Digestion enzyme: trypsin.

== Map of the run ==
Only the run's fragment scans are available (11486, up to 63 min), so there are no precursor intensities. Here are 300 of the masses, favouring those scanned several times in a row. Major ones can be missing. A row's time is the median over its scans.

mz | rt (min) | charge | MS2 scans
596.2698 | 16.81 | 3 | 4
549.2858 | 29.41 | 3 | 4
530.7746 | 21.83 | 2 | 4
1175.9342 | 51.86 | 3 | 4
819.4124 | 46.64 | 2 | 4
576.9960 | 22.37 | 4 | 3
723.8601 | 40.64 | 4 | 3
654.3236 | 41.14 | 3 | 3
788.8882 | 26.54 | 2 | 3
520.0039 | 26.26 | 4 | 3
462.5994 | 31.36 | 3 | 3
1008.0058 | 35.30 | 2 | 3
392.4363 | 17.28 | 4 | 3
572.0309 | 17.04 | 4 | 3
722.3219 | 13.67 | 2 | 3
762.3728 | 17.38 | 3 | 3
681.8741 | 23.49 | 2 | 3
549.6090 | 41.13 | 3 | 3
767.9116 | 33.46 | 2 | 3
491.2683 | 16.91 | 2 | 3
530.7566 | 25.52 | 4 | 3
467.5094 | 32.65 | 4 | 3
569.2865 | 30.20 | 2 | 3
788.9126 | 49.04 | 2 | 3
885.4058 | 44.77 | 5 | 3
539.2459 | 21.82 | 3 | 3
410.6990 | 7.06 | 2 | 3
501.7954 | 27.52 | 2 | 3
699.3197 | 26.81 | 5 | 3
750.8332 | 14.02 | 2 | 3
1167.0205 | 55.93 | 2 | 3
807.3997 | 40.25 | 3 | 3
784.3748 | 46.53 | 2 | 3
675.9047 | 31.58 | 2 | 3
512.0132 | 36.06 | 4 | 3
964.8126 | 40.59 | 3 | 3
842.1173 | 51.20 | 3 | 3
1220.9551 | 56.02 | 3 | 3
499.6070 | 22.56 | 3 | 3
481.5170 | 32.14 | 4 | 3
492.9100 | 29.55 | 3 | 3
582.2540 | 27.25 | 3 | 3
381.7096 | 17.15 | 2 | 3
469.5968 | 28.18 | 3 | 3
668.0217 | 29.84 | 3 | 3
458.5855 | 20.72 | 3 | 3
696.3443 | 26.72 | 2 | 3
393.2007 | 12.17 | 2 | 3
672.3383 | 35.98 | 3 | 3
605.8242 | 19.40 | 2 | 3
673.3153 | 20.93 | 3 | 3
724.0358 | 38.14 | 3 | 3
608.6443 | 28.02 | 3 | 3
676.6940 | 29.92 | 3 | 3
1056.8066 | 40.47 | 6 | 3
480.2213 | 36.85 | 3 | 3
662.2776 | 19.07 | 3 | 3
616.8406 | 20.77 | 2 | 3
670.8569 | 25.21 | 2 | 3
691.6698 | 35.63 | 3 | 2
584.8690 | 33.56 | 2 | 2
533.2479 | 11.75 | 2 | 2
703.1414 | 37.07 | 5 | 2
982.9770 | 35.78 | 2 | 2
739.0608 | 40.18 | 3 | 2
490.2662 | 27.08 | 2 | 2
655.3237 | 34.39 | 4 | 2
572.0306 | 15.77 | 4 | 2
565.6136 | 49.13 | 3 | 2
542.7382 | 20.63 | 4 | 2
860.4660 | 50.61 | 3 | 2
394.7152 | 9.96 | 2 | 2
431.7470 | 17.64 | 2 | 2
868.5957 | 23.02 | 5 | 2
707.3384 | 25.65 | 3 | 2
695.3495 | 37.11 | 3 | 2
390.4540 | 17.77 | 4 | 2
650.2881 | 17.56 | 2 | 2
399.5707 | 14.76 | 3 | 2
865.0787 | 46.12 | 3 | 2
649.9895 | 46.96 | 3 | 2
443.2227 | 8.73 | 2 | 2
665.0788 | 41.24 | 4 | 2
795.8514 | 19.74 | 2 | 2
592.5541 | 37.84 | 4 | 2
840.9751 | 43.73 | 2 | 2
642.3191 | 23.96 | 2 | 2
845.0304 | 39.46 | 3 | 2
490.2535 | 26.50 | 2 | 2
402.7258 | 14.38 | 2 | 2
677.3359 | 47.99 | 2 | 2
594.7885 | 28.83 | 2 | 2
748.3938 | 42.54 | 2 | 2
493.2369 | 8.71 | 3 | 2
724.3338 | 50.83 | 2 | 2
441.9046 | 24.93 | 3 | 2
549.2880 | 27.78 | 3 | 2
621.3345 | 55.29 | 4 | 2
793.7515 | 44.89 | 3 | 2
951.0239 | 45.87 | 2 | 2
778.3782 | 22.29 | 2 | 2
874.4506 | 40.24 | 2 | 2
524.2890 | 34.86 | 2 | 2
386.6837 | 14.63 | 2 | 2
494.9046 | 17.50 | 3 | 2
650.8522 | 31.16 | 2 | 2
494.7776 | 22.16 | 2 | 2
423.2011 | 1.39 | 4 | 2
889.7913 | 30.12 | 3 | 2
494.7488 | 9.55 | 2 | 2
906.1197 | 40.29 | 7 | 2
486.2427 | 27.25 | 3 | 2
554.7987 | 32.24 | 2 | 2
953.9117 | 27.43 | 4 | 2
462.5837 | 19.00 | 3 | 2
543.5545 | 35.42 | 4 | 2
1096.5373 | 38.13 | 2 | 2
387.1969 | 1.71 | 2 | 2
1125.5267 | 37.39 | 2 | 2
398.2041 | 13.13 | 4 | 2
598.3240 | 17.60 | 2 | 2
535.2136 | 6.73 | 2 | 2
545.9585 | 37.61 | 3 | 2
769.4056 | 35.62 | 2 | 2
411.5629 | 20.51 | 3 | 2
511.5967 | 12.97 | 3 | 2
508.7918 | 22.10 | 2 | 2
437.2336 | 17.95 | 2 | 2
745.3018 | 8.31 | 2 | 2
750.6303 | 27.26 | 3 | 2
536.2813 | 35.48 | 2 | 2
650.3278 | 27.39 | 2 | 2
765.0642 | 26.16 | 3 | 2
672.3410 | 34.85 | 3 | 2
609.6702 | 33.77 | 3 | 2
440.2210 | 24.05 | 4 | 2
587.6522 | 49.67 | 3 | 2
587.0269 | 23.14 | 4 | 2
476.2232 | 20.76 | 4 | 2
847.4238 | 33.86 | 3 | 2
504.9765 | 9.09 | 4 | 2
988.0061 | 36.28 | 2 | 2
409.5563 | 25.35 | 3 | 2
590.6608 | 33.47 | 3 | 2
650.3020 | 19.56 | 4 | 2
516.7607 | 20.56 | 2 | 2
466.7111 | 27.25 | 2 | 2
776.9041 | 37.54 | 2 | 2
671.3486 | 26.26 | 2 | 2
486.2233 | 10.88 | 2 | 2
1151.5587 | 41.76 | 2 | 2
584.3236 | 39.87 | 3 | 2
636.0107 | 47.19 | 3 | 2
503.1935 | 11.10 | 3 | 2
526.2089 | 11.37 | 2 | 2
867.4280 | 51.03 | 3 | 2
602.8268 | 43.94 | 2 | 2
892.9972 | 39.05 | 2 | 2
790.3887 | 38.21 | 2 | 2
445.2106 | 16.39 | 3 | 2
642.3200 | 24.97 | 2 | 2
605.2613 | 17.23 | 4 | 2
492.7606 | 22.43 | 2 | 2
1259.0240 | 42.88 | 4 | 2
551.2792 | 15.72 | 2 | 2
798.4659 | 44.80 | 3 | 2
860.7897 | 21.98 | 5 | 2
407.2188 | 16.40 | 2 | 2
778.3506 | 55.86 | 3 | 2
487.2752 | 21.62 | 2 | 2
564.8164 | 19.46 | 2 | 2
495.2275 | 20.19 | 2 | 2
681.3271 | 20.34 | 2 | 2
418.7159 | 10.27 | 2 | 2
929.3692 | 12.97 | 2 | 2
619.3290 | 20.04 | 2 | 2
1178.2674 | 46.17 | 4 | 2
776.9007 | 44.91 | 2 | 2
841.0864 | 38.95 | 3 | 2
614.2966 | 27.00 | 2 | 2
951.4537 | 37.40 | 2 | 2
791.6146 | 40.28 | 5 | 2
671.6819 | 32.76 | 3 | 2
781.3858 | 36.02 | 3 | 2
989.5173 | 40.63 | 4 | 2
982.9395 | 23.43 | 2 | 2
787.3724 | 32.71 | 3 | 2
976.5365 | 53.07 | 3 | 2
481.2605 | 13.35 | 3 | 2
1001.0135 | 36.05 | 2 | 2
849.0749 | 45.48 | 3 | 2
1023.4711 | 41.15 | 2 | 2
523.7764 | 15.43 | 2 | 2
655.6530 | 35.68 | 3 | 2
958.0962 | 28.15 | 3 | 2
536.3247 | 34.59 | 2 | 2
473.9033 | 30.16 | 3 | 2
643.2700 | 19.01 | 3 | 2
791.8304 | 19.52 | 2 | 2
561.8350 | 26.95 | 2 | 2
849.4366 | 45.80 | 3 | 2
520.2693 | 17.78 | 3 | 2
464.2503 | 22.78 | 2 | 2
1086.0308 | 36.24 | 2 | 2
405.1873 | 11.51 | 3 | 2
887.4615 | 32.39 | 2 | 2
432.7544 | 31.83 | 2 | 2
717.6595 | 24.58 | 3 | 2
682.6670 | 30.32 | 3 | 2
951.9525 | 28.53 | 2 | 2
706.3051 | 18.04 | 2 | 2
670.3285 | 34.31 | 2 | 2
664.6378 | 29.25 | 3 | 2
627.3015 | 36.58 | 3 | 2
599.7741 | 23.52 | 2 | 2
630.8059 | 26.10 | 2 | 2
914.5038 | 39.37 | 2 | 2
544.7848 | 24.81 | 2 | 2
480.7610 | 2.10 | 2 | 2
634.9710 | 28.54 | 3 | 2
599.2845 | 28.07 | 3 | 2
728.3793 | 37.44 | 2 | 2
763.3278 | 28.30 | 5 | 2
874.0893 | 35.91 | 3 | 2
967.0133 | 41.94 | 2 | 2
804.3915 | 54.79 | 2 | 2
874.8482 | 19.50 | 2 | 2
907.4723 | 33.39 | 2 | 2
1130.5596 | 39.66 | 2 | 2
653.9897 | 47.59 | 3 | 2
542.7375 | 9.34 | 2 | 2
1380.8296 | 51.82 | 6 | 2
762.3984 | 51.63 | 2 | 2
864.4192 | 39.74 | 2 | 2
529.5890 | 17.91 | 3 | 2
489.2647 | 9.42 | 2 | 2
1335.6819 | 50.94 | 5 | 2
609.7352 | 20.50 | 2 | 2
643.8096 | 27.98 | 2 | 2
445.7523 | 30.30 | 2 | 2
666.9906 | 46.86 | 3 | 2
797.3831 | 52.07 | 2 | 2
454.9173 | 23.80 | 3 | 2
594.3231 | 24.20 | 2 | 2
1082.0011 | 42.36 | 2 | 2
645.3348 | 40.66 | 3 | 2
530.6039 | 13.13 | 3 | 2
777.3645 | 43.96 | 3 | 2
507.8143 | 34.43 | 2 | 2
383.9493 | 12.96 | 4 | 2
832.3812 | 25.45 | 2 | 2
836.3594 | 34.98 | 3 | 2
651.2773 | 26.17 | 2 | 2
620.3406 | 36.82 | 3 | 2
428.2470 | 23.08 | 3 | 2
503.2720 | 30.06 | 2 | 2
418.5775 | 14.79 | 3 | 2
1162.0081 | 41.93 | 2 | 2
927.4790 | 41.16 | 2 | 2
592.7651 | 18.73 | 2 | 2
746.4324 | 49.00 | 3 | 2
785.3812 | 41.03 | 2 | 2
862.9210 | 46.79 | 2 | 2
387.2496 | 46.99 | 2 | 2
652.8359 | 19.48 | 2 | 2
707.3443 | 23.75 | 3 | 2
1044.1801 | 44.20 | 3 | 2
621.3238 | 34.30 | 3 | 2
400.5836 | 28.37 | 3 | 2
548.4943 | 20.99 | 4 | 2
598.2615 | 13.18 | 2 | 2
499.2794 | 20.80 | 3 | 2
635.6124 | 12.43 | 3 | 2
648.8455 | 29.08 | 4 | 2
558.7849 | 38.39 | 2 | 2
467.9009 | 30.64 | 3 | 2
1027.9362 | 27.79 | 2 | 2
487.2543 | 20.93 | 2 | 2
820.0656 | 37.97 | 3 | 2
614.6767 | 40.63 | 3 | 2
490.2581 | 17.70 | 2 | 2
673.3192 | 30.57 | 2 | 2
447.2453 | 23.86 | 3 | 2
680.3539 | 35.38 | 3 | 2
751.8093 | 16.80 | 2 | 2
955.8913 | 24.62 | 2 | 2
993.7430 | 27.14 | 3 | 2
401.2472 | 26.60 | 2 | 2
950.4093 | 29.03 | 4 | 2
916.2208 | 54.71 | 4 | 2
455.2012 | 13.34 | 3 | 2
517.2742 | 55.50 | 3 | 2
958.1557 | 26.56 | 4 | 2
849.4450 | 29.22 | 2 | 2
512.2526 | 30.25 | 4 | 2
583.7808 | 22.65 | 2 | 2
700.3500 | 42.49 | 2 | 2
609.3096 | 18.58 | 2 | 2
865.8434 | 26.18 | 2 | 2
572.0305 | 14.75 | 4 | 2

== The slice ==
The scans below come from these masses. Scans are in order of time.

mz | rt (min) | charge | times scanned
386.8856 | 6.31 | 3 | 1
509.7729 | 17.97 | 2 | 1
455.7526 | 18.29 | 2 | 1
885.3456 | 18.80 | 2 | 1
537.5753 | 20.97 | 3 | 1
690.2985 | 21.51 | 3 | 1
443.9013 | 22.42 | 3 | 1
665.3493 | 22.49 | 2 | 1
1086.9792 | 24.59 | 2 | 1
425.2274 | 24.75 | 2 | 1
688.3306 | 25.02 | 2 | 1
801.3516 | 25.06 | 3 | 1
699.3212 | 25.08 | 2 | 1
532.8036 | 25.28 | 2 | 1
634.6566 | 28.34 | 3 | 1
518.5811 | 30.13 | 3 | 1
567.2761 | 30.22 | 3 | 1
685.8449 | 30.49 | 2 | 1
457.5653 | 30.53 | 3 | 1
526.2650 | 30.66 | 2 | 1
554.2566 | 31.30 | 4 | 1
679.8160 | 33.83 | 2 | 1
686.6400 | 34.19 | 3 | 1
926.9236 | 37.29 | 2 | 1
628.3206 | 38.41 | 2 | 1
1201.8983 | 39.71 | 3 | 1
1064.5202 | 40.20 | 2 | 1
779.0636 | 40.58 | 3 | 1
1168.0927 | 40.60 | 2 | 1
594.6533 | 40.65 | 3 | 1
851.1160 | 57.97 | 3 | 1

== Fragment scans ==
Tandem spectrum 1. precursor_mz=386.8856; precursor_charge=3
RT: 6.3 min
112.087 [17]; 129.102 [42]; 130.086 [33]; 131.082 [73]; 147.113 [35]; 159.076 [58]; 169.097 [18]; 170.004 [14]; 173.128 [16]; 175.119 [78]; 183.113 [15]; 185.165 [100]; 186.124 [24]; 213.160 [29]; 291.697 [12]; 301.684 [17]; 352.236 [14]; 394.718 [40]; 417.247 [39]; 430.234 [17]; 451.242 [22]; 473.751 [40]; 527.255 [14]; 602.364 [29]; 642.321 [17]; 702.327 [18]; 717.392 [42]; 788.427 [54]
First choice: VLSAADK[Carbamidomethyl]GNVK (prob. 0.75)
Matched peaks: 185.165 (a2), 131.082 (SA-CO internal), 159.076 (SA internal), 788.427 (y7), 129.102 (y1-H2O), 717.392 (y6), 473.751 (y9^2+), 394.718 (y7^2+), 417.247 (y4), 147.113 (y1), 130.086 (y1-NH3), 213.160 (b2), 602.364 (y5), 430.234 (y8^2+), 301.684 (y5^2+)

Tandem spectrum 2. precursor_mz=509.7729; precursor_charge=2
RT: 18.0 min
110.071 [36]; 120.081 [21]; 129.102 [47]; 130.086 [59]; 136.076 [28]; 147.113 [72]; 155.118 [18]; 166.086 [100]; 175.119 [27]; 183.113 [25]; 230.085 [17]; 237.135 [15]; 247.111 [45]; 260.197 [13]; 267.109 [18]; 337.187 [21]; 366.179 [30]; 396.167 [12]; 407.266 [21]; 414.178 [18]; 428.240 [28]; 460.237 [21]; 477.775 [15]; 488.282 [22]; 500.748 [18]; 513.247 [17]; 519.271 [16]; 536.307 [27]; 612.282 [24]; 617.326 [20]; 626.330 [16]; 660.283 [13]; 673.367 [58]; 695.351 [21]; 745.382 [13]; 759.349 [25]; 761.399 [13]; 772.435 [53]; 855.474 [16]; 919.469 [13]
First choice: VM[Oxidation]VHEFIK (prob. 0.99)
Matched peaks: 147.113 (y1), 130.086 (y1-NH3), 673.367 (y5), 772.435 (y6), 129.102 (y1-H2O), 247.111 (b2), 110.071 (H immonium), 366.179 (VHE internal), 428.240 (y7-CH4SO^2+), 536.307 (y4), 759.349 (b6), 183.113 (b2-CH4SO), 612.282 (b5), 407.266 (y3), 695.351 (b6-CH4SO), 460.237 (y7^2+), 120.081 (F immonium), 337.187 (y5^2+), 414.178 (HEF internal), 267.109 (HE internal), 513.247 (VHEF internal), 855.474 (y7-CH4SO), 477.775 (parent-CH4SO^2+), 237.135 (VH internal), 260.197 (y2), 919.469 (y7), 396.167 (HEF-H2O internal)

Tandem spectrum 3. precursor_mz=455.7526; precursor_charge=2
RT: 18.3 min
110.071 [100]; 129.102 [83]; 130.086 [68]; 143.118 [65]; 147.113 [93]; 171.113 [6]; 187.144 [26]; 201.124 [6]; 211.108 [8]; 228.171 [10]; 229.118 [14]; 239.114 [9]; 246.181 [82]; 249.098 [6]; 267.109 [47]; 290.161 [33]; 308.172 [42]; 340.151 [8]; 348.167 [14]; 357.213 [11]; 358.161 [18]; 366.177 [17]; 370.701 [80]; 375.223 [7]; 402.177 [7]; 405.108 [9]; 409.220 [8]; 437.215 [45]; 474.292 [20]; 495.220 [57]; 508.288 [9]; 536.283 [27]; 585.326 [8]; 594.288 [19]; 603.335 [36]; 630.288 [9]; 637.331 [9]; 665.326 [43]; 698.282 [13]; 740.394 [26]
First choice: GLHEVEVK (prob. 0.99)
Matched peaks: 110.071 (H immonium), 147.113 (y1), 129.102 (y1-H2O), 246.181 (y2), 370.701 (y6^2+), 130.086 (y1-NH3), 143.118 (a2), 495.220 (HEVE internal), 267.109 (HE internal), 437.215 (b4), 665.326 (b6), 308.172 (b3), 603.335 (y5), 290.161 (b3-H2O), 536.283 (b5), 740.394 (y6), 474.292 (y4), 358.161 (EVE internal), 366.177 (HEV internal), 348.167 (HEV-H2O internal), 229.118 (EV internal), 357.213 (y3-H2O), 228.171 (y2-H2O), 637.331 (a6), 239.114 (HE-CO internal), 508.288 (a5), 211.108 (EV-H2O internal), 585.326 (y5-H2O), 340.151 (EVE-H2O internal), 409.220 (a4), 375.223 (y3), 249.098 (HE-H2O internal), 201.124 (EV-CO internal), 171.113 (b2)

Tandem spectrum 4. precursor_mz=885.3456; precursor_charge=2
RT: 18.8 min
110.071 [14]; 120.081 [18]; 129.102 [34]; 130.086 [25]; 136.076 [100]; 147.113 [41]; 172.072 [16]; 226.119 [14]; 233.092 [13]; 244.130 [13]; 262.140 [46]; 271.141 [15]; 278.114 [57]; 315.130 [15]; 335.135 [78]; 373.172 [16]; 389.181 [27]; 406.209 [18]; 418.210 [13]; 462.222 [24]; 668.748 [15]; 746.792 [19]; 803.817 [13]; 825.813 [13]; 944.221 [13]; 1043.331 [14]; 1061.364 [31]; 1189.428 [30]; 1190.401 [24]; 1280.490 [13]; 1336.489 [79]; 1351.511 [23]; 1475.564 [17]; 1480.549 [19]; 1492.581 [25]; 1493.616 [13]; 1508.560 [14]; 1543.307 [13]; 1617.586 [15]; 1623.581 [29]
First choice: YNGVFQEC[Carbamidomethyl]C[Carbamidomethyl]QAEDK, carrying a sodium ion in place of a proton (+21.982 Da) at an undetermined site (prob. 0.90)
Matched peaks: 136.076 (Y immonium), 1336.489 (y10), 335.135 (b3), 278.114 (b2), 262.140 (y2), 147.113 (y1), 129.102 (y1-H2O), 1061.364 (y8), 1189.428 (y9), 1623.581 (b13), 1492.581 (y12), 130.086 (y1-NH3), 462.222 (y4), 746.792 (y12^2+), 120.081 (F immonium), 1475.564 (y12-NH3), 373.172 (y3-H2O), 172.072 (NG internal), 271.141 (NGV internal), 668.748 (y10^2+), 1508.560 (b12), 418.210 (NGVF internal), 244.130 (y2-H2O), 803.817 (y13^2+)

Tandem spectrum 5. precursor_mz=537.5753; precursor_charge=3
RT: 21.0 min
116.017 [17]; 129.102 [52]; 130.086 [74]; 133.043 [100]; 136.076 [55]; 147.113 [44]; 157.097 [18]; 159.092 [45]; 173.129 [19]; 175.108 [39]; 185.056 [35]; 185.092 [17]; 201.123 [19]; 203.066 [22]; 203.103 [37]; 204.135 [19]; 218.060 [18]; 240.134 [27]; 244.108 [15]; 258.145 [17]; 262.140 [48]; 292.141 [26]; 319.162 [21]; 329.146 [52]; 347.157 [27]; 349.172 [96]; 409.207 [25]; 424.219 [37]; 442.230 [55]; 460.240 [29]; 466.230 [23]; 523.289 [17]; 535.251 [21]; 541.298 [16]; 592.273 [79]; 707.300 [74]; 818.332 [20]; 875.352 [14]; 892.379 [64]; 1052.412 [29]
First choice: TTGSIVC[Carbamidomethyl]GQDGWSDK (prob. 0.99)
Matched peaks: 133.043 (C(cam) immonium), 349.172 (y3), 592.273 (y5), 130.086 (y1-NH3), 707.300 (y6), 892.379 (y8), 442.230 (b5-H2O), 129.102 (y1-H2O), 329.146 (b4-H2O), 262.140 (y2), 159.092 (W immonium), 147.113 (y1), 175.108 (a2), 203.103 (b2), 185.056 (SD-H2O internal), 460.240 (b5), 1052.412 (y9), 347.157 (b4), 240.134 (GSI-H2O internal), 203.066 (SD internal), 319.162 (a4), 535.251 (y4), 818.332 (y7-NH3), 173.129 (SI-CO internal), 201.123 (SI internal), 218.060 (C[Carbamidomethyl]G internal), 258.145 (GSI internal), 185.092 (b2-H2O), 541.298 (b6-H2O), 244.108 (GW internal), 875.352 (y8-NH3)

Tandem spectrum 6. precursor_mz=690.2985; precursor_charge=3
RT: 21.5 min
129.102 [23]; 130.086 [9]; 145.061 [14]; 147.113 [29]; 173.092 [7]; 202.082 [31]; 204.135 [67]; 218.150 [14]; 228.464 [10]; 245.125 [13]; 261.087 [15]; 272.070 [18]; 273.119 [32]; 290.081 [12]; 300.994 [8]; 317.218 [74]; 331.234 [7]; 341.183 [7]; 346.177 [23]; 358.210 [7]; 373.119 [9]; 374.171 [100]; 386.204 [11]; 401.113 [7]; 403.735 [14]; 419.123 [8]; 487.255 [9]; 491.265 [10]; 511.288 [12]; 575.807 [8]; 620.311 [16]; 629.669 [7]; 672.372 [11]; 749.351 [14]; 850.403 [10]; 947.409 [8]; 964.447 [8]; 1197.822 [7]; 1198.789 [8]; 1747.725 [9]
First choice: SGGAIEC[Carbamidomethyl]ETAENTEEC[Carbamidomethyl]IAK (prob. 0.99)
Matched peaks: 273.119 (b4), 202.082 (b3), 147.113 (y1), 129.102 (y1-H2O), 620.311 (y5), 749.351 (y6), 218.150 (y2), 145.061 (b2), 245.125 (a4), 386.204 (b5), 491.265 (y4), 850.403 (y7), 130.086 (y1-NH3), 419.123 (EC[Carbamidomethyl]E internal), 947.409 (y8-NH3), 964.447 (y8), 401.113 (EC[Carbamidomethyl]E-H2O internal), 358.210 (a5), 331.234 (y3)

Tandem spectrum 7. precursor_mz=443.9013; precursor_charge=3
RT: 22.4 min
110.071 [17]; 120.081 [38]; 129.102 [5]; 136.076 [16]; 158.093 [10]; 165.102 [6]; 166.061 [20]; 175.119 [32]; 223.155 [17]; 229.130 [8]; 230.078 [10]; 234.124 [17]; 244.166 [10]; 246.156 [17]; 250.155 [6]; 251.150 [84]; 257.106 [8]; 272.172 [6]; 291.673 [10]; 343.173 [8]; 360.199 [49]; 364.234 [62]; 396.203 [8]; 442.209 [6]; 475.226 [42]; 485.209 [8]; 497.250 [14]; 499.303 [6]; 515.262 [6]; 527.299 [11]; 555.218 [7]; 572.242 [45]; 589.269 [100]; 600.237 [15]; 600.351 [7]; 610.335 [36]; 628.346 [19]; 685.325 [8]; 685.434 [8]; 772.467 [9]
First choice: IHLYTLNDNAR (prob. 0.99)
Matched peaks: 589.269 (y5), 251.150 (b2), 364.234 (b3), 360.199 (y3), 572.242 (y5-NH3), 475.226 (y4), 610.335 (b5-H2O), 175.119 (y1), 628.346 (b5), 246.156 (y2), 110.071 (H immonium), 223.155 (a2), 136.076 (Y immonium), 527.299 (b4), 230.078 (ND internal), 158.093 (y1-NH3), 685.325 (y6-NH3), 343.173 (y3-NH3), 229.130 (y2-NH3), 600.351 (a5), 515.262 (HLYT internal), 499.303 (a4)

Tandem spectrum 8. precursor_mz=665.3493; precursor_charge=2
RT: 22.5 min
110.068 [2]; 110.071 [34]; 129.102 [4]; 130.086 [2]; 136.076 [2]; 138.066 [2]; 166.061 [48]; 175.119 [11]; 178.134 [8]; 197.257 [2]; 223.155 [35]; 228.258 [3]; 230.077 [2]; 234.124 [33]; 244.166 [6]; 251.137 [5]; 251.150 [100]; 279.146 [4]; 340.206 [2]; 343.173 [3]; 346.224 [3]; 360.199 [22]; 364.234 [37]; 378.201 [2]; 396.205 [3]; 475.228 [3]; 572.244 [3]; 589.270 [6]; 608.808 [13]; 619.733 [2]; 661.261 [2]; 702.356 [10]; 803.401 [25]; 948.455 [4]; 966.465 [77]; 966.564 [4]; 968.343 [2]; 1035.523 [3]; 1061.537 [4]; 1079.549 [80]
The same neutral mass as scan 7, in a different charge state and at about the same time. The peaks in common include scan 7's b2, b3, y1, y3, y4 and y5.
First choice: IHLYTLNDNAR (prob. 0.99)
Matched peaks: 251.150 (b2), 1079.549 (y9), 966.465 (y8), 364.234 (b3), 223.155 (a2), 110.071 (H immonium), 803.401 (y7), 360.199 (y3), 608.808 (y10^2+), 175.119 (y1), 702.356 (y6), 589.270 (y5), 1061.537 (y9-H2O), 948.455 (y8-H2O), 343.173 (y3-NH3), 572.244 (y5-NH3), 346.224 (b3-H2O), 475.228 (y4), 136.076 (Y immonium), 230.077 (ND internal), 378.201 (LYT internal)

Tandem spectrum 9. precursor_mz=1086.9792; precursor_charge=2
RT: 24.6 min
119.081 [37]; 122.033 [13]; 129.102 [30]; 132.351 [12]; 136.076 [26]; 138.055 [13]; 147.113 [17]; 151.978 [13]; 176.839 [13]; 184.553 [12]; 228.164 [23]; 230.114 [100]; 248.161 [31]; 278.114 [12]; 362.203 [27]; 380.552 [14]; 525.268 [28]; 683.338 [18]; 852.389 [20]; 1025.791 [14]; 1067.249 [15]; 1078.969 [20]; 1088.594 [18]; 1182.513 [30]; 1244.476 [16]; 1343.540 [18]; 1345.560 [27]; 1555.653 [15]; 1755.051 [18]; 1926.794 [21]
First choice: TQLNQNEYSQDFSAYNTK with a sodium ion in place of a proton (+21.982 Da) (unlocalised) (prob. 0.90)
Matched peaks: 230.114 (b2), 248.161 (y2), 1182.513 (y10), 129.102 (y1-H2O), 525.268 (y4), 362.203 (y3), 1345.560 (y11), 136.076 (Y immonium), 1926.794 (y16-NH3), 683.338 (y6), 1343.540 (b11), 147.113 (y1), 278.114 (YN internal)

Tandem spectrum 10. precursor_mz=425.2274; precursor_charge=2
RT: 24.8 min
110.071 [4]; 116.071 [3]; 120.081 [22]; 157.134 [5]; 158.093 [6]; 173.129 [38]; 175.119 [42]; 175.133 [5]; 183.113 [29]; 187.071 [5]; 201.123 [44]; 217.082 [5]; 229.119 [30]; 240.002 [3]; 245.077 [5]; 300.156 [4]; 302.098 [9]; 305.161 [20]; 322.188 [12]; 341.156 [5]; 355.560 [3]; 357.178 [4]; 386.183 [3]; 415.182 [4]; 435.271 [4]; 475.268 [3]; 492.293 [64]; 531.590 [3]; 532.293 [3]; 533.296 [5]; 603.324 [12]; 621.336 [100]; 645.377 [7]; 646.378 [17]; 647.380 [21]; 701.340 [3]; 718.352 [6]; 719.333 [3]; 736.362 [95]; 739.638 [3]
First choice: LDEGLFR (prob. 0.99)
Matched peaks: 621.336 (y5), 736.362 (y6), 492.293 (y4), 201.123 (a2), 175.119 (y1), 229.119 (b2), 120.081 (F immonium), 305.161 (y2-NH3), 603.324 (y5-H2O), 322.188 (y2), 302.098 (DEG internal), 158.093 (y1-NH3), 718.352 (y6-H2O), 187.071 (EG internal), 245.077 (DE internal), 217.082 (DE-CO internal), 415.182 (b4), 435.271 (y3), 300.156 (EGL internal), 719.333 (y6-NH3), 475.268 (y4-NH3)

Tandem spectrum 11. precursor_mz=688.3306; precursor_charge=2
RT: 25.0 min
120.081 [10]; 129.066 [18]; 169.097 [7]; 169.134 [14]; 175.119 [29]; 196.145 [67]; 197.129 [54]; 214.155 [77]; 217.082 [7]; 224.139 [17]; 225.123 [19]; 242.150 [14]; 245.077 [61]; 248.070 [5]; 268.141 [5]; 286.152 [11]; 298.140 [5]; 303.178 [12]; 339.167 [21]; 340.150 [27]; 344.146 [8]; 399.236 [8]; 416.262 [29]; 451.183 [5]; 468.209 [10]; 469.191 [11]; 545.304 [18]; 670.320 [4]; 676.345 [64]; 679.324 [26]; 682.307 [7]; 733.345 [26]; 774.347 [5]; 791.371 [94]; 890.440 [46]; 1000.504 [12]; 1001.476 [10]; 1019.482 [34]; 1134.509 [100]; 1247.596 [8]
First choice: QIDEVDMELQR (prob. 0.99)
Matched peaks: 1134.509 (y9), 791.371 (y6), 214.155 (a2), 676.345 (y5), 245.077 (DE internal), 890.440 (y7), 1019.482 (y8), 175.119 (y1), 416.262 (y3), 340.150 (b3-NH3), 679.324 (parent-H2O^2+), 339.167 (b3-H2O), 225.123 (b2-NH3), 545.304 (y4), 224.139 (b2-H2O), 242.150 (b2), 303.178 (y2), 286.152 (y2-NH3), 469.191 (b4-NH3), 1001.476 (y8-H2O), 468.209 (b4-H2O), 1247.596 (y10), 344.146 (DEV internal), 399.236 (y3-NH3), 682.307 (b6-H2O), 217.082 (DE-CO internal), 774.347 (y6-NH3)

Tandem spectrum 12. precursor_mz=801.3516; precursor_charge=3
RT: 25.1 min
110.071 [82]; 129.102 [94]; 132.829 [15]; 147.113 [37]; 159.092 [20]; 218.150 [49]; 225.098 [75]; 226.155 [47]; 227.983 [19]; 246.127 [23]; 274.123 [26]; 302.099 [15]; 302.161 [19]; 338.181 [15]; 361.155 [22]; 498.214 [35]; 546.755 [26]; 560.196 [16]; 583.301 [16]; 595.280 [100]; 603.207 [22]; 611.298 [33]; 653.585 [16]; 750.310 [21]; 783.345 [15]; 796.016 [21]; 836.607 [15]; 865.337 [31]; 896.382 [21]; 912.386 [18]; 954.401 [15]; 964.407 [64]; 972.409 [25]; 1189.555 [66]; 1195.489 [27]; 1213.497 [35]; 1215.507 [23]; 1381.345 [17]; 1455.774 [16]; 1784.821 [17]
First choice: HSIC[Carbamidomethyl]IN[Deamidated]GEWDPKVDC[Carbamidomethyl]NEEAK (prob. 0.95)
Matched peaks: 595.280 (y10^2+), 129.102 (y1-H2O), 110.071 (H immonium), 225.098 (b2), 1189.555 (y10), 964.407 (y8), 218.150 (y2), 226.155 (PK internal), 147.113 (y1), 498.214 (b4), 1213.497 (b10), 611.298 (b5), 865.337 (y7), 1195.489 (b10-H2O), 546.755 (y9^2+), 274.123 (IC[Carbamidomethyl] internal), 246.127 (IC[Carbamidomethyl]-CO internal), 361.155 (SIC[Carbamidomethyl] internal), 896.382 (y15^2+), 750.310 (y6), 159.092 (W immonium), 912.386 (b8), 583.301 (a5), 338.181 (b3), 783.345 (b7), 302.099 (N[Deamidated]GE internal)

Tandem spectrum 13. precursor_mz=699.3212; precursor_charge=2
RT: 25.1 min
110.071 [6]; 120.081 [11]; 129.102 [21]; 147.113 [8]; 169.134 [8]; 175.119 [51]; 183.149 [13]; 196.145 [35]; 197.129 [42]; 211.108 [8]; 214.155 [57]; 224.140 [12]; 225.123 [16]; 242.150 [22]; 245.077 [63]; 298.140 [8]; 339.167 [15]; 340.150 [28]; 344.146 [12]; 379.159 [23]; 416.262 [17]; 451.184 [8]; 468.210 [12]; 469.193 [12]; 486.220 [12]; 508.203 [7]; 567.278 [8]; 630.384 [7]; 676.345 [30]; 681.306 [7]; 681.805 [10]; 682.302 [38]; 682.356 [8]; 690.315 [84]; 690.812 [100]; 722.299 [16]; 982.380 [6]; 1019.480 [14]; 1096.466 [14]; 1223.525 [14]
Relative to scan 11, this peptide measures about 21.98 Da heavier. The peaks in common include that scan's b2, y1, y3, y5 and y8.
First choice: QIDEVDMELQR, carrying a sodium ion in place of a proton (+21.982 Da) at an undetermined site (prob. 0.90)
Matched peaks: 690.812 (parent-NH3^2+), 690.315 (parent-H2O^2+), 214.155 (a2), 175.119 (y1), 676.345 (y5), 379.159 (b3), 242.150 (b2), 416.262 (y3), 225.123 (b2-NH3), 722.299 (b6), 1223.525 (b10), 1019.480 (y8), 224.140 (b2-H2O), 344.146 (EVD internal), 508.203 (b4), 982.380 (b8)

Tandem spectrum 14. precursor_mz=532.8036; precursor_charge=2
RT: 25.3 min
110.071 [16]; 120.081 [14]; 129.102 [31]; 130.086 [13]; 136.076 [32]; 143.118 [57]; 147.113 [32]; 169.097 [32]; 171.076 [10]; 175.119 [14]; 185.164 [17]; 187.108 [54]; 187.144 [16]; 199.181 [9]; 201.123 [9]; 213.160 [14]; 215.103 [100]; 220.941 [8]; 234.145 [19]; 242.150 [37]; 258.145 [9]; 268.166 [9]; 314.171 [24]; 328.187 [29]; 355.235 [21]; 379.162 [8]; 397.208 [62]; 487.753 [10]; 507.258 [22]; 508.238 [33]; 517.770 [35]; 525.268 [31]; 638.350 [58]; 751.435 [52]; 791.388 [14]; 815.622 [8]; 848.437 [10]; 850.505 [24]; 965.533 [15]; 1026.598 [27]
First choice: VDVLIQYSK (prob. 0.99)
Matched peaks: 215.103 (b2), 397.208 (y3), 638.350 (y5), 187.108 (a2), 751.435 (y6), 242.150 (IQ internal), 508.238 (y4-NH3), 136.076 (Y immonium), 147.113 (y1), 525.268 (y4), 129.102 (y1-H2O), 328.187 (DVL internal), 850.505 (y7), 314.171 (b3), 507.258 (y4-H2O), 355.235 (LIQ internal), 234.145 (y2), 185.164 (VL-CO internal), 965.533 (y8), 213.160 (VL internal), 130.086 (y1-NH3), 379.162 (QYS internal)

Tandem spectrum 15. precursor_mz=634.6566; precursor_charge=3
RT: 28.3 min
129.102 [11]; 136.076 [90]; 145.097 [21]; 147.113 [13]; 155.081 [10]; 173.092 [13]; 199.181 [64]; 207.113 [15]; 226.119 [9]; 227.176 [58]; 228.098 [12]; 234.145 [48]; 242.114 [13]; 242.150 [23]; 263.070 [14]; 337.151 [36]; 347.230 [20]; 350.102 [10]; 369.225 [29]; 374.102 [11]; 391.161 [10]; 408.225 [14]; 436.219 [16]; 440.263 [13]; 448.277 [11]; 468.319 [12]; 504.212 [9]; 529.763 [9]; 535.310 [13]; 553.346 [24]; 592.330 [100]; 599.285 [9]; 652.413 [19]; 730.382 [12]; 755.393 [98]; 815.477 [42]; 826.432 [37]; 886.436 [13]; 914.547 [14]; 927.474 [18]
First choice: LLLQM[Oxidation]DSSATAYGSTISK (prob. 0.99)
Matched peaks: 592.330 (y6), 755.393 (y7), 136.076 (Y immonium), 199.181 (a2), 227.176 (b2), 234.145 (y2), 826.432 (y8), 242.150 (LQ internal), 145.097 (AT-CO internal), 347.230 (y3), 927.474 (y9), 263.070 (M[Oxidation]D internal), 886.436 (b8-H2O), 173.092 (AT internal), 535.310 (y5), 147.113 (y1), 468.319 (b4), 730.382 (b6), 129.102 (y1-H2O), 448.277 (y4), 350.102 (M[Oxidation]DS internal), 155.081 (AT-H2O internal), 504.212 (LQM[Oxidation]D internal)

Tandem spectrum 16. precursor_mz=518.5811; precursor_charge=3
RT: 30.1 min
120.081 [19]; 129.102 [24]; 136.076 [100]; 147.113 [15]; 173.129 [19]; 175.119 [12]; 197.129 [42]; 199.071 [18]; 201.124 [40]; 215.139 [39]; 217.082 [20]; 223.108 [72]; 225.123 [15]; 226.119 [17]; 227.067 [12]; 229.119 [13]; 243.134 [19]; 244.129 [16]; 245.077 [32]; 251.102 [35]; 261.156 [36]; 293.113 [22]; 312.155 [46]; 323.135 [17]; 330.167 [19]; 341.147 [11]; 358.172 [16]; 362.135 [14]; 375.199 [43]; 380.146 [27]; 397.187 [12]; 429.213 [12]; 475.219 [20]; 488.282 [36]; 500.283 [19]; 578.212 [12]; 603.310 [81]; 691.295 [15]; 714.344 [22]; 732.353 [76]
First choice: ELSYESLEDLNNK (prob. 0.99)
Matched peaks: 136.076 (Y immonium), 603.310 (y5), 732.353 (y6), 223.108 (SY-CO internal), 312.155 (b3-H2O), 375.199 (y3), 201.124 (LS internal), 215.139 (a2), 261.156 (y2), 488.282 (y4), 251.102 (SY internal), 245.077 (ED internal), 380.146 (SYE internal), 129.102 (y1-H2O), 293.113 (YE internal), 714.344 (y6-H2O), 475.219 (b4-H2O), 217.082 (ES internal), 243.134 (b2), 173.129 (LS-CO internal), 330.167 (b3), 199.071 (ES-H2O internal), 244.129 (y2-NH3), 358.172 (y3-NH3), 225.123 (b2-H2O), 691.295 (b6-H2O), 147.113 (y1), 362.135 (SYE-H2O internal), 229.119 (DL internal), 227.067 (ED-H2O internal)

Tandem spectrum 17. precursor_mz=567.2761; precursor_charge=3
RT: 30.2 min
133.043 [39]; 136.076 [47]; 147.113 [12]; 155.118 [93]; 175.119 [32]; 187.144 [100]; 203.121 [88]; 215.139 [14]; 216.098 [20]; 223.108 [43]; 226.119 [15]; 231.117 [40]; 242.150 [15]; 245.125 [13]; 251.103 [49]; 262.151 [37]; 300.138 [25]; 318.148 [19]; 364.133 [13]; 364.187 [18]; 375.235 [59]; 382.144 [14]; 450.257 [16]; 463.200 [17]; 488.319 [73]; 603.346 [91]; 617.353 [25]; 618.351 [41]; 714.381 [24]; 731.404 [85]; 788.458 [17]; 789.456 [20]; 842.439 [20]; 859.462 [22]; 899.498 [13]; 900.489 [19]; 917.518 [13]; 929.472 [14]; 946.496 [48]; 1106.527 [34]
First choice: VMSYIC[Carbamidomethyl]SQQDILSR (prob. 0.99)
Matched peaks: 603.346 (y5), 203.121 (a2), 731.404 (y6), 488.319 (y4), 375.235 (y3), 251.103 (SY internal), 946.496 (y8), 136.076 (Y immonium), 223.108 (SY-CO internal), 231.117 (b2), 133.043 (C(cam) immonium), 262.151 (y2), 1106.527 (y9), 175.119 (y1), 300.138 (b3-H2O), 714.381 (y6-NH3), 859.462 (y7), 842.439 (y7-NH3), 216.098 (SQ internal), 318.148 (b3), 364.187 (SYI internal), 463.200 (b4-H2O), 929.472 (y8-NH3), 382.144 (MSY internal), 364.133 (MSY-H2O internal), 245.125 (y2-NH3)

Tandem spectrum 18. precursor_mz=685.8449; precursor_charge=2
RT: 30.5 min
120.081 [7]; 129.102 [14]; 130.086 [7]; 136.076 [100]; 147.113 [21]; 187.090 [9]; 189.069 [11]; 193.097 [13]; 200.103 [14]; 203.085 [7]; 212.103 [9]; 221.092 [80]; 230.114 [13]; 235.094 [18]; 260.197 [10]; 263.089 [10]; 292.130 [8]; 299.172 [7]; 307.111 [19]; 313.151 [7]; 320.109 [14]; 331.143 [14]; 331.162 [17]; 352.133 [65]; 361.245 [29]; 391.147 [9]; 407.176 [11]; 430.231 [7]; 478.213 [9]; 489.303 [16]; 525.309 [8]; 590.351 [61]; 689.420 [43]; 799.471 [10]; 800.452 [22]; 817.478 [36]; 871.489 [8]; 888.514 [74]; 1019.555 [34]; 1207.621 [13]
First choice: YGMMAQVTQTLK (prob. 0.99)
Matched peaks: 136.076 (Y immonium), 221.092 (b2), 888.514 (y8), 352.133 (b3), 590.351 (y5), 689.420 (y6), 817.478 (y7), 1019.555 (y9), 361.245 (y3), 800.452 (y7-NH3), 147.113 (y1), 235.094 (MM-CO internal), 331.162 (TQT internal), 489.303 (y4), 200.103 (AQ internal), 129.102 (y1-H2O), 320.109 (GMM internal), 331.143 (MAQ internal), 230.114 (TQ internal), 1207.621 (y11), 193.097 (a2), 189.069 (GM internal), 260.197 (y2), 799.471 (y7-H2O), 263.089 (MM internal), 391.147 (GMMA internal), 212.103 (TQ-H2O internal), 871.489 (y8-NH3), 203.085 (MA internal), 299.172 (AQV internal), 430.231 (VTQT internal), 130.086 (y1-NH3), 313.151 (TQT-H2O internal)

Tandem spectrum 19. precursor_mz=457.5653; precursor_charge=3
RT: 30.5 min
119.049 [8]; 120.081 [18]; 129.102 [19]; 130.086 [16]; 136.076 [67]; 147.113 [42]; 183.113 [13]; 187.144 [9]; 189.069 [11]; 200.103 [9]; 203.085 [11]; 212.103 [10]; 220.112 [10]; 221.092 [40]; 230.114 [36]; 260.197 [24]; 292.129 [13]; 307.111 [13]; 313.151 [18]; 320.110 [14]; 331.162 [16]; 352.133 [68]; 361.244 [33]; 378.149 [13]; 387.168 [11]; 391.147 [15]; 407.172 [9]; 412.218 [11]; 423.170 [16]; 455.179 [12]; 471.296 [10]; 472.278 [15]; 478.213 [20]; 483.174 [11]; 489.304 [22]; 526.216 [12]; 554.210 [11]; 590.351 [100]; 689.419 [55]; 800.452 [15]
The same neutral mass as scan 18, at another charge and at about the same time. The peaks in common include that scan's b2, b3, y1, y2, y3, y4, y5 and y6.
First choice: YGMMAQVTQTLK (prob. 0.99)
Matched peaks: 590.351 (y5), 352.133 (b3), 136.076 (Y immonium), 689.419 (y6), 147.113 (y1), 221.092 (b2), 230.114 (TQ internal), 361.244 (y3), 260.197 (y2), 489.304 (y4), 129.102 (y1-H2O), 313.151 (TQT-H2O internal), 331.162 (TQT internal), 130.086 (y1-NH3), 391.147 (GMMA internal), 800.452 (y7-NH3), 472.278 (y4-NH3), 320.110 (GMM internal), 455.179 (a4), 526.216 (a5), 203.085 (b2-H2O), 554.210 (b5), 189.069 (GM internal), 483.174 (b4), 212.103 (TQ-H2O internal), 471.296 (y4-H2O), 200.103 (AQ internal)

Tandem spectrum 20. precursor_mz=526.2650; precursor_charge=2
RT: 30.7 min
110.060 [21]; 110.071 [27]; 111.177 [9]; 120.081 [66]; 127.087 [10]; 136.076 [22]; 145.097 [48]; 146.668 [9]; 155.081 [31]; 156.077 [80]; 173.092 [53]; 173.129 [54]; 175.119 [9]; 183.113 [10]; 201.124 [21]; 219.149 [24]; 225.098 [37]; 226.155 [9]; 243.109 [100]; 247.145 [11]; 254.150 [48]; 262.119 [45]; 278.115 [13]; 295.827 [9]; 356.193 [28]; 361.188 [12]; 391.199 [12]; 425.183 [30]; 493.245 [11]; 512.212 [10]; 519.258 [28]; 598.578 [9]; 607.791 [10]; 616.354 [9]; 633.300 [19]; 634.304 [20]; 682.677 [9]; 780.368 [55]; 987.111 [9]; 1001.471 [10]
First choice: ATVFNYLSH (prob. 0.99)
Matched peaks: 243.109 (y2), 156.077 (y1), 120.081 (F immonium), 780.368 (y6), 173.129 (TV-CO internal), 173.092 (b2), 145.097 (a2), 254.150 (b3-H2O), 262.119 (FN internal), 225.098 (y2-H2O), 155.081 (b2-H2O), 425.183 (FNY internal), 356.193 (y3), 519.258 (y4), 110.071 (H immonium), 219.149 (VF-CO internal), 136.076 (Y immonium), 201.124 (TV internal), 633.300 (y5), 278.115 (NY internal), 361.188 (VFN internal), 391.199 (NYL internal), 247.145 (VF internal), 183.113 (TV-H2O internal)

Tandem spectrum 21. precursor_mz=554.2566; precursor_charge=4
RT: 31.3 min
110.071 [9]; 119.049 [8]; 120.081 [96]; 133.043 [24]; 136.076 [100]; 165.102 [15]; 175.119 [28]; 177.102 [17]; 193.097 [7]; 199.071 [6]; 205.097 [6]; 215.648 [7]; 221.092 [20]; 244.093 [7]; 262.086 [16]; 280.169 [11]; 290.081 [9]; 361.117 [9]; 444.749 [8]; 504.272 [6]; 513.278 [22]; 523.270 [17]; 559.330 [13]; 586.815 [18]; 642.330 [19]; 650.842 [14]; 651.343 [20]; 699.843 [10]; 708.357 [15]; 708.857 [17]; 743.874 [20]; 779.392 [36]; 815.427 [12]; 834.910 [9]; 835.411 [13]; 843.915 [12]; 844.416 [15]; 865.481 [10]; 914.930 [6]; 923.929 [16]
First choice: YGFC[Carbamidomethyl]EAADQFHTLDEVRR (prob. 0.99)
Matched peaks: 136.076 (Y immonium), 120.081 (F immonium), 779.392 (y13^2+), 175.119 (y1), 133.043 (C(cam) immonium), 513.278 (y8^2+), 651.343 (y10^2+ M+1), 221.092 (b2), 743.874 (y12^2+), 642.330 (y10-NH3^2+), 586.815 (y9^2+), 708.857 (y11^2+ M+1), 177.102 (GF-CO internal), 923.929 (y15^2+), 262.086 (C[Carbamidomethyl]E-CO internal), 844.416 (y14^2+ M+1), 708.357 (y11^2+), 650.842 (y10^2+), 559.330 (y4), 835.411 (y14-H2O^2+ M+1), 843.915 (y14^2+), 280.169 (y4^2+), 699.843 (y11-NH3^2+), 110.071 (H immonium), 290.081 (C[Carbamidomethyl]E internal), 361.117 (C[Carbamidomethyl]EA internal), 834.910 (y14-H2O^2+), 444.749 (y7^2+), 193.097 (a2), 215.648 (y3^2+), 244.093 (DQ internal), 504.272 (y8-H2O^2+), 205.097 (GF internal), 914.930 (y15-H2O^2+)

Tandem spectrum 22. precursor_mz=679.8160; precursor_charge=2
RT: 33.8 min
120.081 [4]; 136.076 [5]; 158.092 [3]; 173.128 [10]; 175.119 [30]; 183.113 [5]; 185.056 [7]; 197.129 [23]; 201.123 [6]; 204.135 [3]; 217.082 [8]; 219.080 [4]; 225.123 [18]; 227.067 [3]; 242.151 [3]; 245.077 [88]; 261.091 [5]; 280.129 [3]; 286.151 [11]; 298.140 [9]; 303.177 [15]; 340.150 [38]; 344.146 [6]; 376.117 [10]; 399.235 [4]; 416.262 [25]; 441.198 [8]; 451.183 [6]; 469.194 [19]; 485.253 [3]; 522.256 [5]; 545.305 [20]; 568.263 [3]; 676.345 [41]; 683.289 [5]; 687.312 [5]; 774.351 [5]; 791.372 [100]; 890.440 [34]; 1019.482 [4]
Relative to scan 11, the neutral mass is about 17.03 Da lighter. Shared peaks include that scan's y1, y2, y3, y4, y5, y6, y7 and y8. Moved by the same mass: that scan's b2 to 225.123.
First choice: [Gln->pyro-Glu]-QIDEVDMELQR (prob. 0.99)
Matched peaks: 791.372 (y6), 245.077 (DE internal), 676.345 (y5), 340.150 (b3), 890.440 (y7), 175.119 (y1), 416.262 (y3), 197.129 (a2), 545.305 (y4), 469.194 (b4), 225.123 (b2), 303.177 (y2), 286.151 (y2-NH3), 376.117 (DME internal), 217.082 (DE-CO internal), 441.198 (a4), 344.146 (DEV internal), 451.183 (b4-H2O), 774.351 (y6-NH3), 683.289 (b6), 261.091 (ME internal), 399.235 (y3-NH3), 1019.482 (y8), 158.092 (y1-NH3), 227.067 (DE-H2O internal), 568.263 (b5), 242.151 (LQ internal)

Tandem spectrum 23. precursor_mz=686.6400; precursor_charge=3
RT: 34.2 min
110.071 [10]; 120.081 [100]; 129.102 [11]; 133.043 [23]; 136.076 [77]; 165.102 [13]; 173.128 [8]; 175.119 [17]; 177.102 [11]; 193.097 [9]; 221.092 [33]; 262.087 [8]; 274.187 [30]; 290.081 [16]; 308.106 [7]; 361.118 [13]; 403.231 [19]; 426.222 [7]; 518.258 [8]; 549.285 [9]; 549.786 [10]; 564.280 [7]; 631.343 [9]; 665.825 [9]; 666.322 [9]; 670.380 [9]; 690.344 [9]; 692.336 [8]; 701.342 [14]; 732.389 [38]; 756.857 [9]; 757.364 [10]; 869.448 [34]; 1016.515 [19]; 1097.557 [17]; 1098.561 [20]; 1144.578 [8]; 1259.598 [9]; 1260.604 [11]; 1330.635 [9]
Relative to scan 21, this peptide measures about 156.10 Da lighter. Recurring here: scan 21's b2 and y1. Moved by the same mass, divided by the ion's charge: scan 21's y4 to 403.231 (y3 here), y12^2+ to 665.825 (y11^2+ here), y13^2+ to 701.342 (y12^2+ here).
First choice: YGFC[Carbamidomethyl]EAADQFHTLDEVR (prob. 0.99)
Matched peaks: 120.081 (F immonium), 136.076 (Y immonium), 732.389 (y6), 869.448 (y7), 221.092 (b2), 274.187 (y2), 133.043 (C(cam) immonium), 1016.515 (y8), 403.231 (y3), 175.119 (y1), 290.081 (C[Carbamidomethyl]E internal), 701.342 (y12^2+), 361.118 (C[Carbamidomethyl]EA internal), 1260.604 (y10 M+1), 110.071 (H immonium), 757.364 (y13-H2O^2+ M+1), 666.322 (y11^2+ M+1), 756.857 (y13-H2O^2+), 1259.598 (y10), 1330.635 (y11), 193.097 (a2), 631.343 (y5), 665.825 (y11^2+), 518.258 (y4), 1144.578 (y9), 692.336 (y12-H2O^2+), 262.087 (C[Carbamidomethyl]E-CO internal), 426.222 (y7-H2O^2+), 308.106 (FC[Carbamidomethyl] internal), 564.280 (y9-NH3^2+)

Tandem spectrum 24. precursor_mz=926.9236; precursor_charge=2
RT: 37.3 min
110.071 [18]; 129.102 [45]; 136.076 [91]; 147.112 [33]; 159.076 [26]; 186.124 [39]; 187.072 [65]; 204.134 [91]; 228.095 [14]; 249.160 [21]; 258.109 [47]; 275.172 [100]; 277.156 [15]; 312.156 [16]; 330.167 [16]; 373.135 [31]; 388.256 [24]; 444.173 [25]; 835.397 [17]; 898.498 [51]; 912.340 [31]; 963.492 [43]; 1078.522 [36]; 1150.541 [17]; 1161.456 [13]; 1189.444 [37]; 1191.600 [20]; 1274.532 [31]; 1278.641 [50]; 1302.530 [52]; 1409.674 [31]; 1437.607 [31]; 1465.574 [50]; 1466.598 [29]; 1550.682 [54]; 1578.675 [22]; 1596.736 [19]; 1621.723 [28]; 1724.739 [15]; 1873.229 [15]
First choice: GEADAMSLDGGYLYIAGK plus a sodium ion in place of a proton (+21.982 Da), site not determined (prob. 0.90)
Matched peaks: 275.172 (y3), 136.076 (Y immonium), 204.134 (y2), 187.072 (b2), 1550.682 (a15), 1302.530 (b13), 1278.641 (y12), 258.109 (b3), 129.102 (y1-H2O), 186.124 (y2-H2O), 1189.444 (b12), 1078.522 (y10), 147.112 (y1), 912.340 (b9), 1409.674 (y13), 1274.532 (a13), 373.135 (b4), 159.076 (a2), 444.173 (b5), 388.256 (y4), 1578.675 (b15), 249.160 (YL-CO internal), 1191.600 (y11), 277.156 (YL internal), 1161.456 (a12)

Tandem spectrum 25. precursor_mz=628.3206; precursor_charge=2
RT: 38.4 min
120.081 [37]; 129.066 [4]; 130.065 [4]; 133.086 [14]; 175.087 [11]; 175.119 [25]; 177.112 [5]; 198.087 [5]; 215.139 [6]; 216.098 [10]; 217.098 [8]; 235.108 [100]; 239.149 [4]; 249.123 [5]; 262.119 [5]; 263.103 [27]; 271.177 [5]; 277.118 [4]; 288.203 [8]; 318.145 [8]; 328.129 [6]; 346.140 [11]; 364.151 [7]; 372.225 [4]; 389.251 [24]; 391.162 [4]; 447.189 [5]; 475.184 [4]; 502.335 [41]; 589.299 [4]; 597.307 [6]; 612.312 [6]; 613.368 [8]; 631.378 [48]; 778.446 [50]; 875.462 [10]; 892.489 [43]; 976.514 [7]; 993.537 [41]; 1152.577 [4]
First choice: DFTNFEITIR (prob. 0.99)
Matched peaks: 235.108 (a2), 778.446 (y6), 631.378 (y5), 892.489 (y7), 993.537 (y8), 502.335 (y4), 120.081 (F immonium), 263.103 (b2), 175.119 (y1), 389.251 (y3), 346.140 (b3-H2O), 216.098 (TN internal), 875.462 (y7-NH3), 613.368 (y5-H2O), 288.203 (y2), 976.514 (y8-NH3), 364.151 (b3), 215.139 (IT internal), 198.087 (TN-H2O internal), 249.123 (FT internal), 262.119 (NF internal), 271.177 (y2-NH3), 277.118 (FE internal), 372.225 (y3-NH3), 391.162 (NFE internal)

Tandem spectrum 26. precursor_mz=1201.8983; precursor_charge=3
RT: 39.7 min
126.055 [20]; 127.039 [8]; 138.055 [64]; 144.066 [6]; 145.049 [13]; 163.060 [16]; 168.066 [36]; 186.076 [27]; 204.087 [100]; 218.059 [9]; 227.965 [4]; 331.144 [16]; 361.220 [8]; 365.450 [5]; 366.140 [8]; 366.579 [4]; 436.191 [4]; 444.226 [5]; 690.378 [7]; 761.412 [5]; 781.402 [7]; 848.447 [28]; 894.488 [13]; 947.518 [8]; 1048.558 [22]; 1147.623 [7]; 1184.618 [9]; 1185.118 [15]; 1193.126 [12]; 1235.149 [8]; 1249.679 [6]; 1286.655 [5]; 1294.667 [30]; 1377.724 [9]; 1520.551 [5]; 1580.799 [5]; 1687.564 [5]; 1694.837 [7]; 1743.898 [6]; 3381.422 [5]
First choice: GC[Carbamidomethyl]LLLSHLN[Glycan:HexNAc2Hex5]ETVTVSASLESVR isolated at M+2 (prob. 0.90)
Matched peaks: 204.087 (ox HexNAc), 138.055 (ox HexNAc fragment), 168.066 (ox HexNAc-2H2O), 1294.667 (Y1^2+), 848.447 (y8), 186.076 (ox HexNAc-H2O), 1048.558 (y10), 331.144 (b3), 894.488 (b8), 1193.126 (Y0^2+), 1377.724 (y13), 218.059 (b2), 947.518 (y9), 361.220 (y3), 366.140 (ox HexHexNAc), 781.402 (b7), 690.378 (y6), 1147.623 (y11), 144.066 (ox HexNAc fragment), 761.412 (y7), 444.226 (b4)

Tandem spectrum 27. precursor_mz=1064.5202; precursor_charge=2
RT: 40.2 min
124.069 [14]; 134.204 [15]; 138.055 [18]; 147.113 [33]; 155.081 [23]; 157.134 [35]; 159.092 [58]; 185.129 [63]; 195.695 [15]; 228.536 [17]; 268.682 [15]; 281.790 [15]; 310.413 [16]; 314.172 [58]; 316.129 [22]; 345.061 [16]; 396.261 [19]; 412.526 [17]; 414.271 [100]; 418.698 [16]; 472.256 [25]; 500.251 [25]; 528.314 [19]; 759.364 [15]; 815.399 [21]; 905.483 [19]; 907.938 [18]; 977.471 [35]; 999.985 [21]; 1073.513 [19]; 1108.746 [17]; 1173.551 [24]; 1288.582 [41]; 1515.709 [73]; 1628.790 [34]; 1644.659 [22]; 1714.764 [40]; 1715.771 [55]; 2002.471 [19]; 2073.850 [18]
First choice: ALEWLGGIDTGGSTGYNPGLK, carrying a sodium ion in place of a proton (+21.982 Da) at an undetermined site (prob. 0.40)
Matched peaks: 414.271 (y4), 1515.709 (y16), 185.129 (b2), 314.172 (b3), 159.092 (W immonium), 1715.771 (b17 M+1), 1288.582 (y13), 1714.764 (b17), 157.134 (a2), 977.471 (b9), 1628.790 (y17), 147.113 (y1), 500.251 (b4), 472.256 (a4), 155.081 (PG internal), 316.129 (EW internal), 396.261 (y4-H2O), 528.314 (y5), 907.938 (y18^2+)

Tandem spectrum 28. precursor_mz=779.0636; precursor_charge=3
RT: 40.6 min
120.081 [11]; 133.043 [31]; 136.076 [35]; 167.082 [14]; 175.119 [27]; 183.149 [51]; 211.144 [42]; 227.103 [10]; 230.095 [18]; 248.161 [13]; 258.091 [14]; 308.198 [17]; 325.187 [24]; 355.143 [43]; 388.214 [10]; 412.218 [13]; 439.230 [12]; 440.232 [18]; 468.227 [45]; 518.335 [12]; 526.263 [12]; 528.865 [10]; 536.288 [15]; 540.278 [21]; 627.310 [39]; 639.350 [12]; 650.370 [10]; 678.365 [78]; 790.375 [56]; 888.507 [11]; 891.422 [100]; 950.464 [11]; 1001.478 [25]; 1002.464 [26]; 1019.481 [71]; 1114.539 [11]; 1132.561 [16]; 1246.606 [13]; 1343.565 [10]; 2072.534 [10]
First choice: C[Carbamidomethyl]PPLPLPLNSNLQTYSTTYR (prob. 0.99)
Matched peaks: 891.422 (y7), 678.365 (b6), 1019.481 (y8), 790.375 (y6), 183.149 (PL-CO internal), 468.227 (b4), 355.143 (b3), 211.144 (PL internal), 627.310 (y5), 136.076 (Y immonium), 133.043 (a1), 175.119 (y1), 1001.478 (y8-H2O), 325.187 (PLN internal), 540.278 (y4), 230.095 (a2), 440.232 (a4), 308.198 (PPL internal), 1132.561 (y9), 258.091 (b2), 412.218 (PLNS internal), 1246.606 (y10), 526.263 (PLNSN internal), 518.335 (PPLPL internal), 639.350 (PLNSNL internal), 439.230 (y3), 888.507 (b8), 650.370 (a6)

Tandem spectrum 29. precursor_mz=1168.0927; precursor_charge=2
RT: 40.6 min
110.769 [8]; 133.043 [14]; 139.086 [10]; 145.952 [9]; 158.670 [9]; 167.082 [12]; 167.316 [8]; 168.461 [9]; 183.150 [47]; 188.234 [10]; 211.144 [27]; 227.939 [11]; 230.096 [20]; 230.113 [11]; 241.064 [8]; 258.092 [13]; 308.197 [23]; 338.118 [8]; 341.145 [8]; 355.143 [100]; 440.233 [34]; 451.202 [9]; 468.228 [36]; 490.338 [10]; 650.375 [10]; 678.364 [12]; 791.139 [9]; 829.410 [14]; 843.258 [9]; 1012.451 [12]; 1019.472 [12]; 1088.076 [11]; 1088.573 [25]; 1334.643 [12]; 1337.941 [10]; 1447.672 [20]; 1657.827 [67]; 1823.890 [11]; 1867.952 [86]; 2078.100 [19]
The same neutral mass as scan 28, in a different charge state and at about the same time. The peaks in common include scan 28's b2, b3, b4, b6 and y8.
First choice: C[Carbamidomethyl]PPLPLPLNSNLQTYSTTYR (prob. 0.90)
Matched peaks: 355.143 (b3), 1867.952 (y16), 1657.827 (y14), 183.150 (PL-CO internal), 468.228 (b4), 440.233 (a4), 211.144 (PL internal), 1088.573 (y19^2+ M+1), 308.197 (PPL internal), 1447.672 (y12), 230.096 (a2), 2078.100 (y18), 829.410 (y14^2+), 133.043 (a1), 258.092 (b2), 678.364 (b6), 1019.472 (y8), 1088.076 (y19^2+), 230.113 (QT internal)

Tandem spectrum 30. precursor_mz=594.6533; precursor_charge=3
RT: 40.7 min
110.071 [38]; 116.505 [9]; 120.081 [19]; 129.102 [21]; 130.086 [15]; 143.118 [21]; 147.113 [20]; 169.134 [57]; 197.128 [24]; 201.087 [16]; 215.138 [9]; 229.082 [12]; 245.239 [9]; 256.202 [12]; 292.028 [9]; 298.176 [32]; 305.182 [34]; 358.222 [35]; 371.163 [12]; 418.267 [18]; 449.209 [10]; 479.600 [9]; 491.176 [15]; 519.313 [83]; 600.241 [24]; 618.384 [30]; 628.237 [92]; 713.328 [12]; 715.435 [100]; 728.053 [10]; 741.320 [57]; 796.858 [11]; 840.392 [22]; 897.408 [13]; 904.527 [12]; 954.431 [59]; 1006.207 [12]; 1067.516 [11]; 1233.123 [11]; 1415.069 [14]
First choice: [Delta:H(2)C(2)]-DSFDHLVGGIPVTLSAK (prob. 0.80)
Matched peaks: 715.435 (y7), 628.237 (b5), 519.313 (y5), 954.431 (b9), 741.320 (b6), 169.134 (PV-CO internal), 110.071 (H immonium), 358.222 (y7^2+), 305.182 (y3), 298.176 (PVT internal), 618.384 (y6), 197.128 (PV internal), 600.241 (a5), 840.392 (b7), 129.102 (y1-H2O), 147.113 (y1), 120.081 (F immonium), 418.267 (y4), 201.087 (a2), 130.086 (y1-NH3), 491.176 (b4), 897.408 (b8), 371.163 (b6^2+), 713.328 (a6), 229.082 (b2), 1067.516 (b10), 449.209 (b8^2+), 215.138 (TL internal)

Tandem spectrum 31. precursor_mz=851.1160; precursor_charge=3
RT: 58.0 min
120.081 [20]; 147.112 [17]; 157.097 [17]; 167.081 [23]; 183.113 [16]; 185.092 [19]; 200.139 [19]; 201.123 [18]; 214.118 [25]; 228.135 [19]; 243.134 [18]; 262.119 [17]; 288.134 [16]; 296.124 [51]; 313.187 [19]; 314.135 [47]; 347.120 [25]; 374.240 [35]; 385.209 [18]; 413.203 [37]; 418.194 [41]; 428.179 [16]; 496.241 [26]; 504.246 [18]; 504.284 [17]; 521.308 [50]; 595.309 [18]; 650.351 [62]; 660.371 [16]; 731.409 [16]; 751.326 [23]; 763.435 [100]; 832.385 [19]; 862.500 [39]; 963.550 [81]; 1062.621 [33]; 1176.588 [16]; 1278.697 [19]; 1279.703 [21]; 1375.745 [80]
First choice: SSDGVASFVVNLPSEVTVLEFNIK (prob. 0.99)
Matched peaks: 763.435 (y6), 963.550 (y8), 1375.745 (y12), 650.351 (y5), 296.124 (PSE-H2O internal), 521.308 (y4), 314.135 (PSE internal), 862.500 (y7), 413.203 (PSEV internal), 374.240 (y3), 1062.621 (y9), 347.120 (b4), 214.118 (VN internal), 167.081 (PS-H2O internal), 751.326 (b8), 1279.703 (y11 M+1), 120.081 (F immonium), 200.139 (NL-CO internal), 1278.697 (y11), 228.135 (NL internal), 832.385 (b9-H2O), 313.187 (VVN internal), 185.092 (PS internal), 201.123 (VT internal), 504.246 (LEFN internal), 243.134 (LE internal), 262.119 (FN internal), 147.112 (y1), 157.097 (GV internal), 504.284 (y4-NH3), 1176.588 (b12), 183.113 (VT-H2O internal), 428.179 (b5-H2O)

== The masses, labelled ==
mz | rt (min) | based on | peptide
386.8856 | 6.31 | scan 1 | VLSAADK[Carbamidomethyl]GNVK (uncertain)
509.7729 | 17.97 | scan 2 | VM[Oxidation]VHEFIK
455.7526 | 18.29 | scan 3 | GLHEVEVK
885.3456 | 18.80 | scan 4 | YNGVFQEC[Carbamidomethyl]C[Carbamidomethyl]QAEDK + a sodium ion in place of a proton (+21.982 Da) (site open)
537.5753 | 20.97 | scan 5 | TTGSIVC[Carbamidomethyl]GQDGWSDK
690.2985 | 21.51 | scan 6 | SGGAIEC[Carbamidomethyl]ETAENTEEC[Carbamidomethyl]IAK
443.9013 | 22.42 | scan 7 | IHLYTLNDNAR
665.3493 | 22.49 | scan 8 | IHLYTLNDNAR
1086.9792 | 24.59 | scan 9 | TQLNQNEYSQDFSAYNTK and a sodium ion in place of a proton (+21.982 Da), position not fixed by the fragments
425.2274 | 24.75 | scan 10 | LDEGLFR
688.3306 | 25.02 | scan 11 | QIDEVDMELQR
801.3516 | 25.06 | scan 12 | HSIC[Carbamidomethyl]IN[Deamidated]GEWDPKVDC[Carbamidomethyl]NEEAK
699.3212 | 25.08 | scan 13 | QIDEVDMELQR plus a sodium ion in place of a proton (+21.982 Da), site not determined
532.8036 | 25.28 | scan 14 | VDVLIQYSK
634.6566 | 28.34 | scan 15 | LLLQM[Oxidation]DSSATAYGSTISK
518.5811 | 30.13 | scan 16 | ELSYESLEDLNNK
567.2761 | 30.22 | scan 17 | VMSYIC[Carbamidomethyl]SQQDILSR
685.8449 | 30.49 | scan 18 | YGMMAQVTQTLK
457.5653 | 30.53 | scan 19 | YGMMAQVTQTLK
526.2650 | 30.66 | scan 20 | ATVFNYLSH
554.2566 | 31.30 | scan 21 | YGFC[Carbamidomethyl]EAADQFHTLDEVRR
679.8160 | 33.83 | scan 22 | [Gln->pyro-Glu]-QIDEVDMELQR
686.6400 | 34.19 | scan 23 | YGFC[Carbamidomethyl]EAADQFHTLDEVR
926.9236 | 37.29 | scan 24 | GEADAMSLDGGYLYIAGK and a sodium ion in place of a proton (+21.982 Da), position not fixed by the fragments
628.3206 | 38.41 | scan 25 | DFTNFEITIR
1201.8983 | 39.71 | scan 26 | GC[Carbamidomethyl]LLLSHLN[Glycan:HexNAc2Hex5]ETVTVSASLESVR isolated at M+2
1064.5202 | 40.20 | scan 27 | ALEWLGGIDTGGSTGYNPGLK, carrying a sodium ion in place of a proton (+21.982 Da) at an undetermined site (only a guess)
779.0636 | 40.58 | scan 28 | C[Carbamidomethyl]PPLPLPLNSNLQTYSTTYR
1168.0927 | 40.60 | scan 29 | C[Carbamidomethyl]PPLPLPLNSNLQTYSTTYR
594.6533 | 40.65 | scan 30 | [Delta:H(2)C(2)]-DSFDHLVGGIPVTLSAK (uncertain)
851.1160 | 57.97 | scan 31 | SSDGVASFVVNLPSEVTVLEFNIK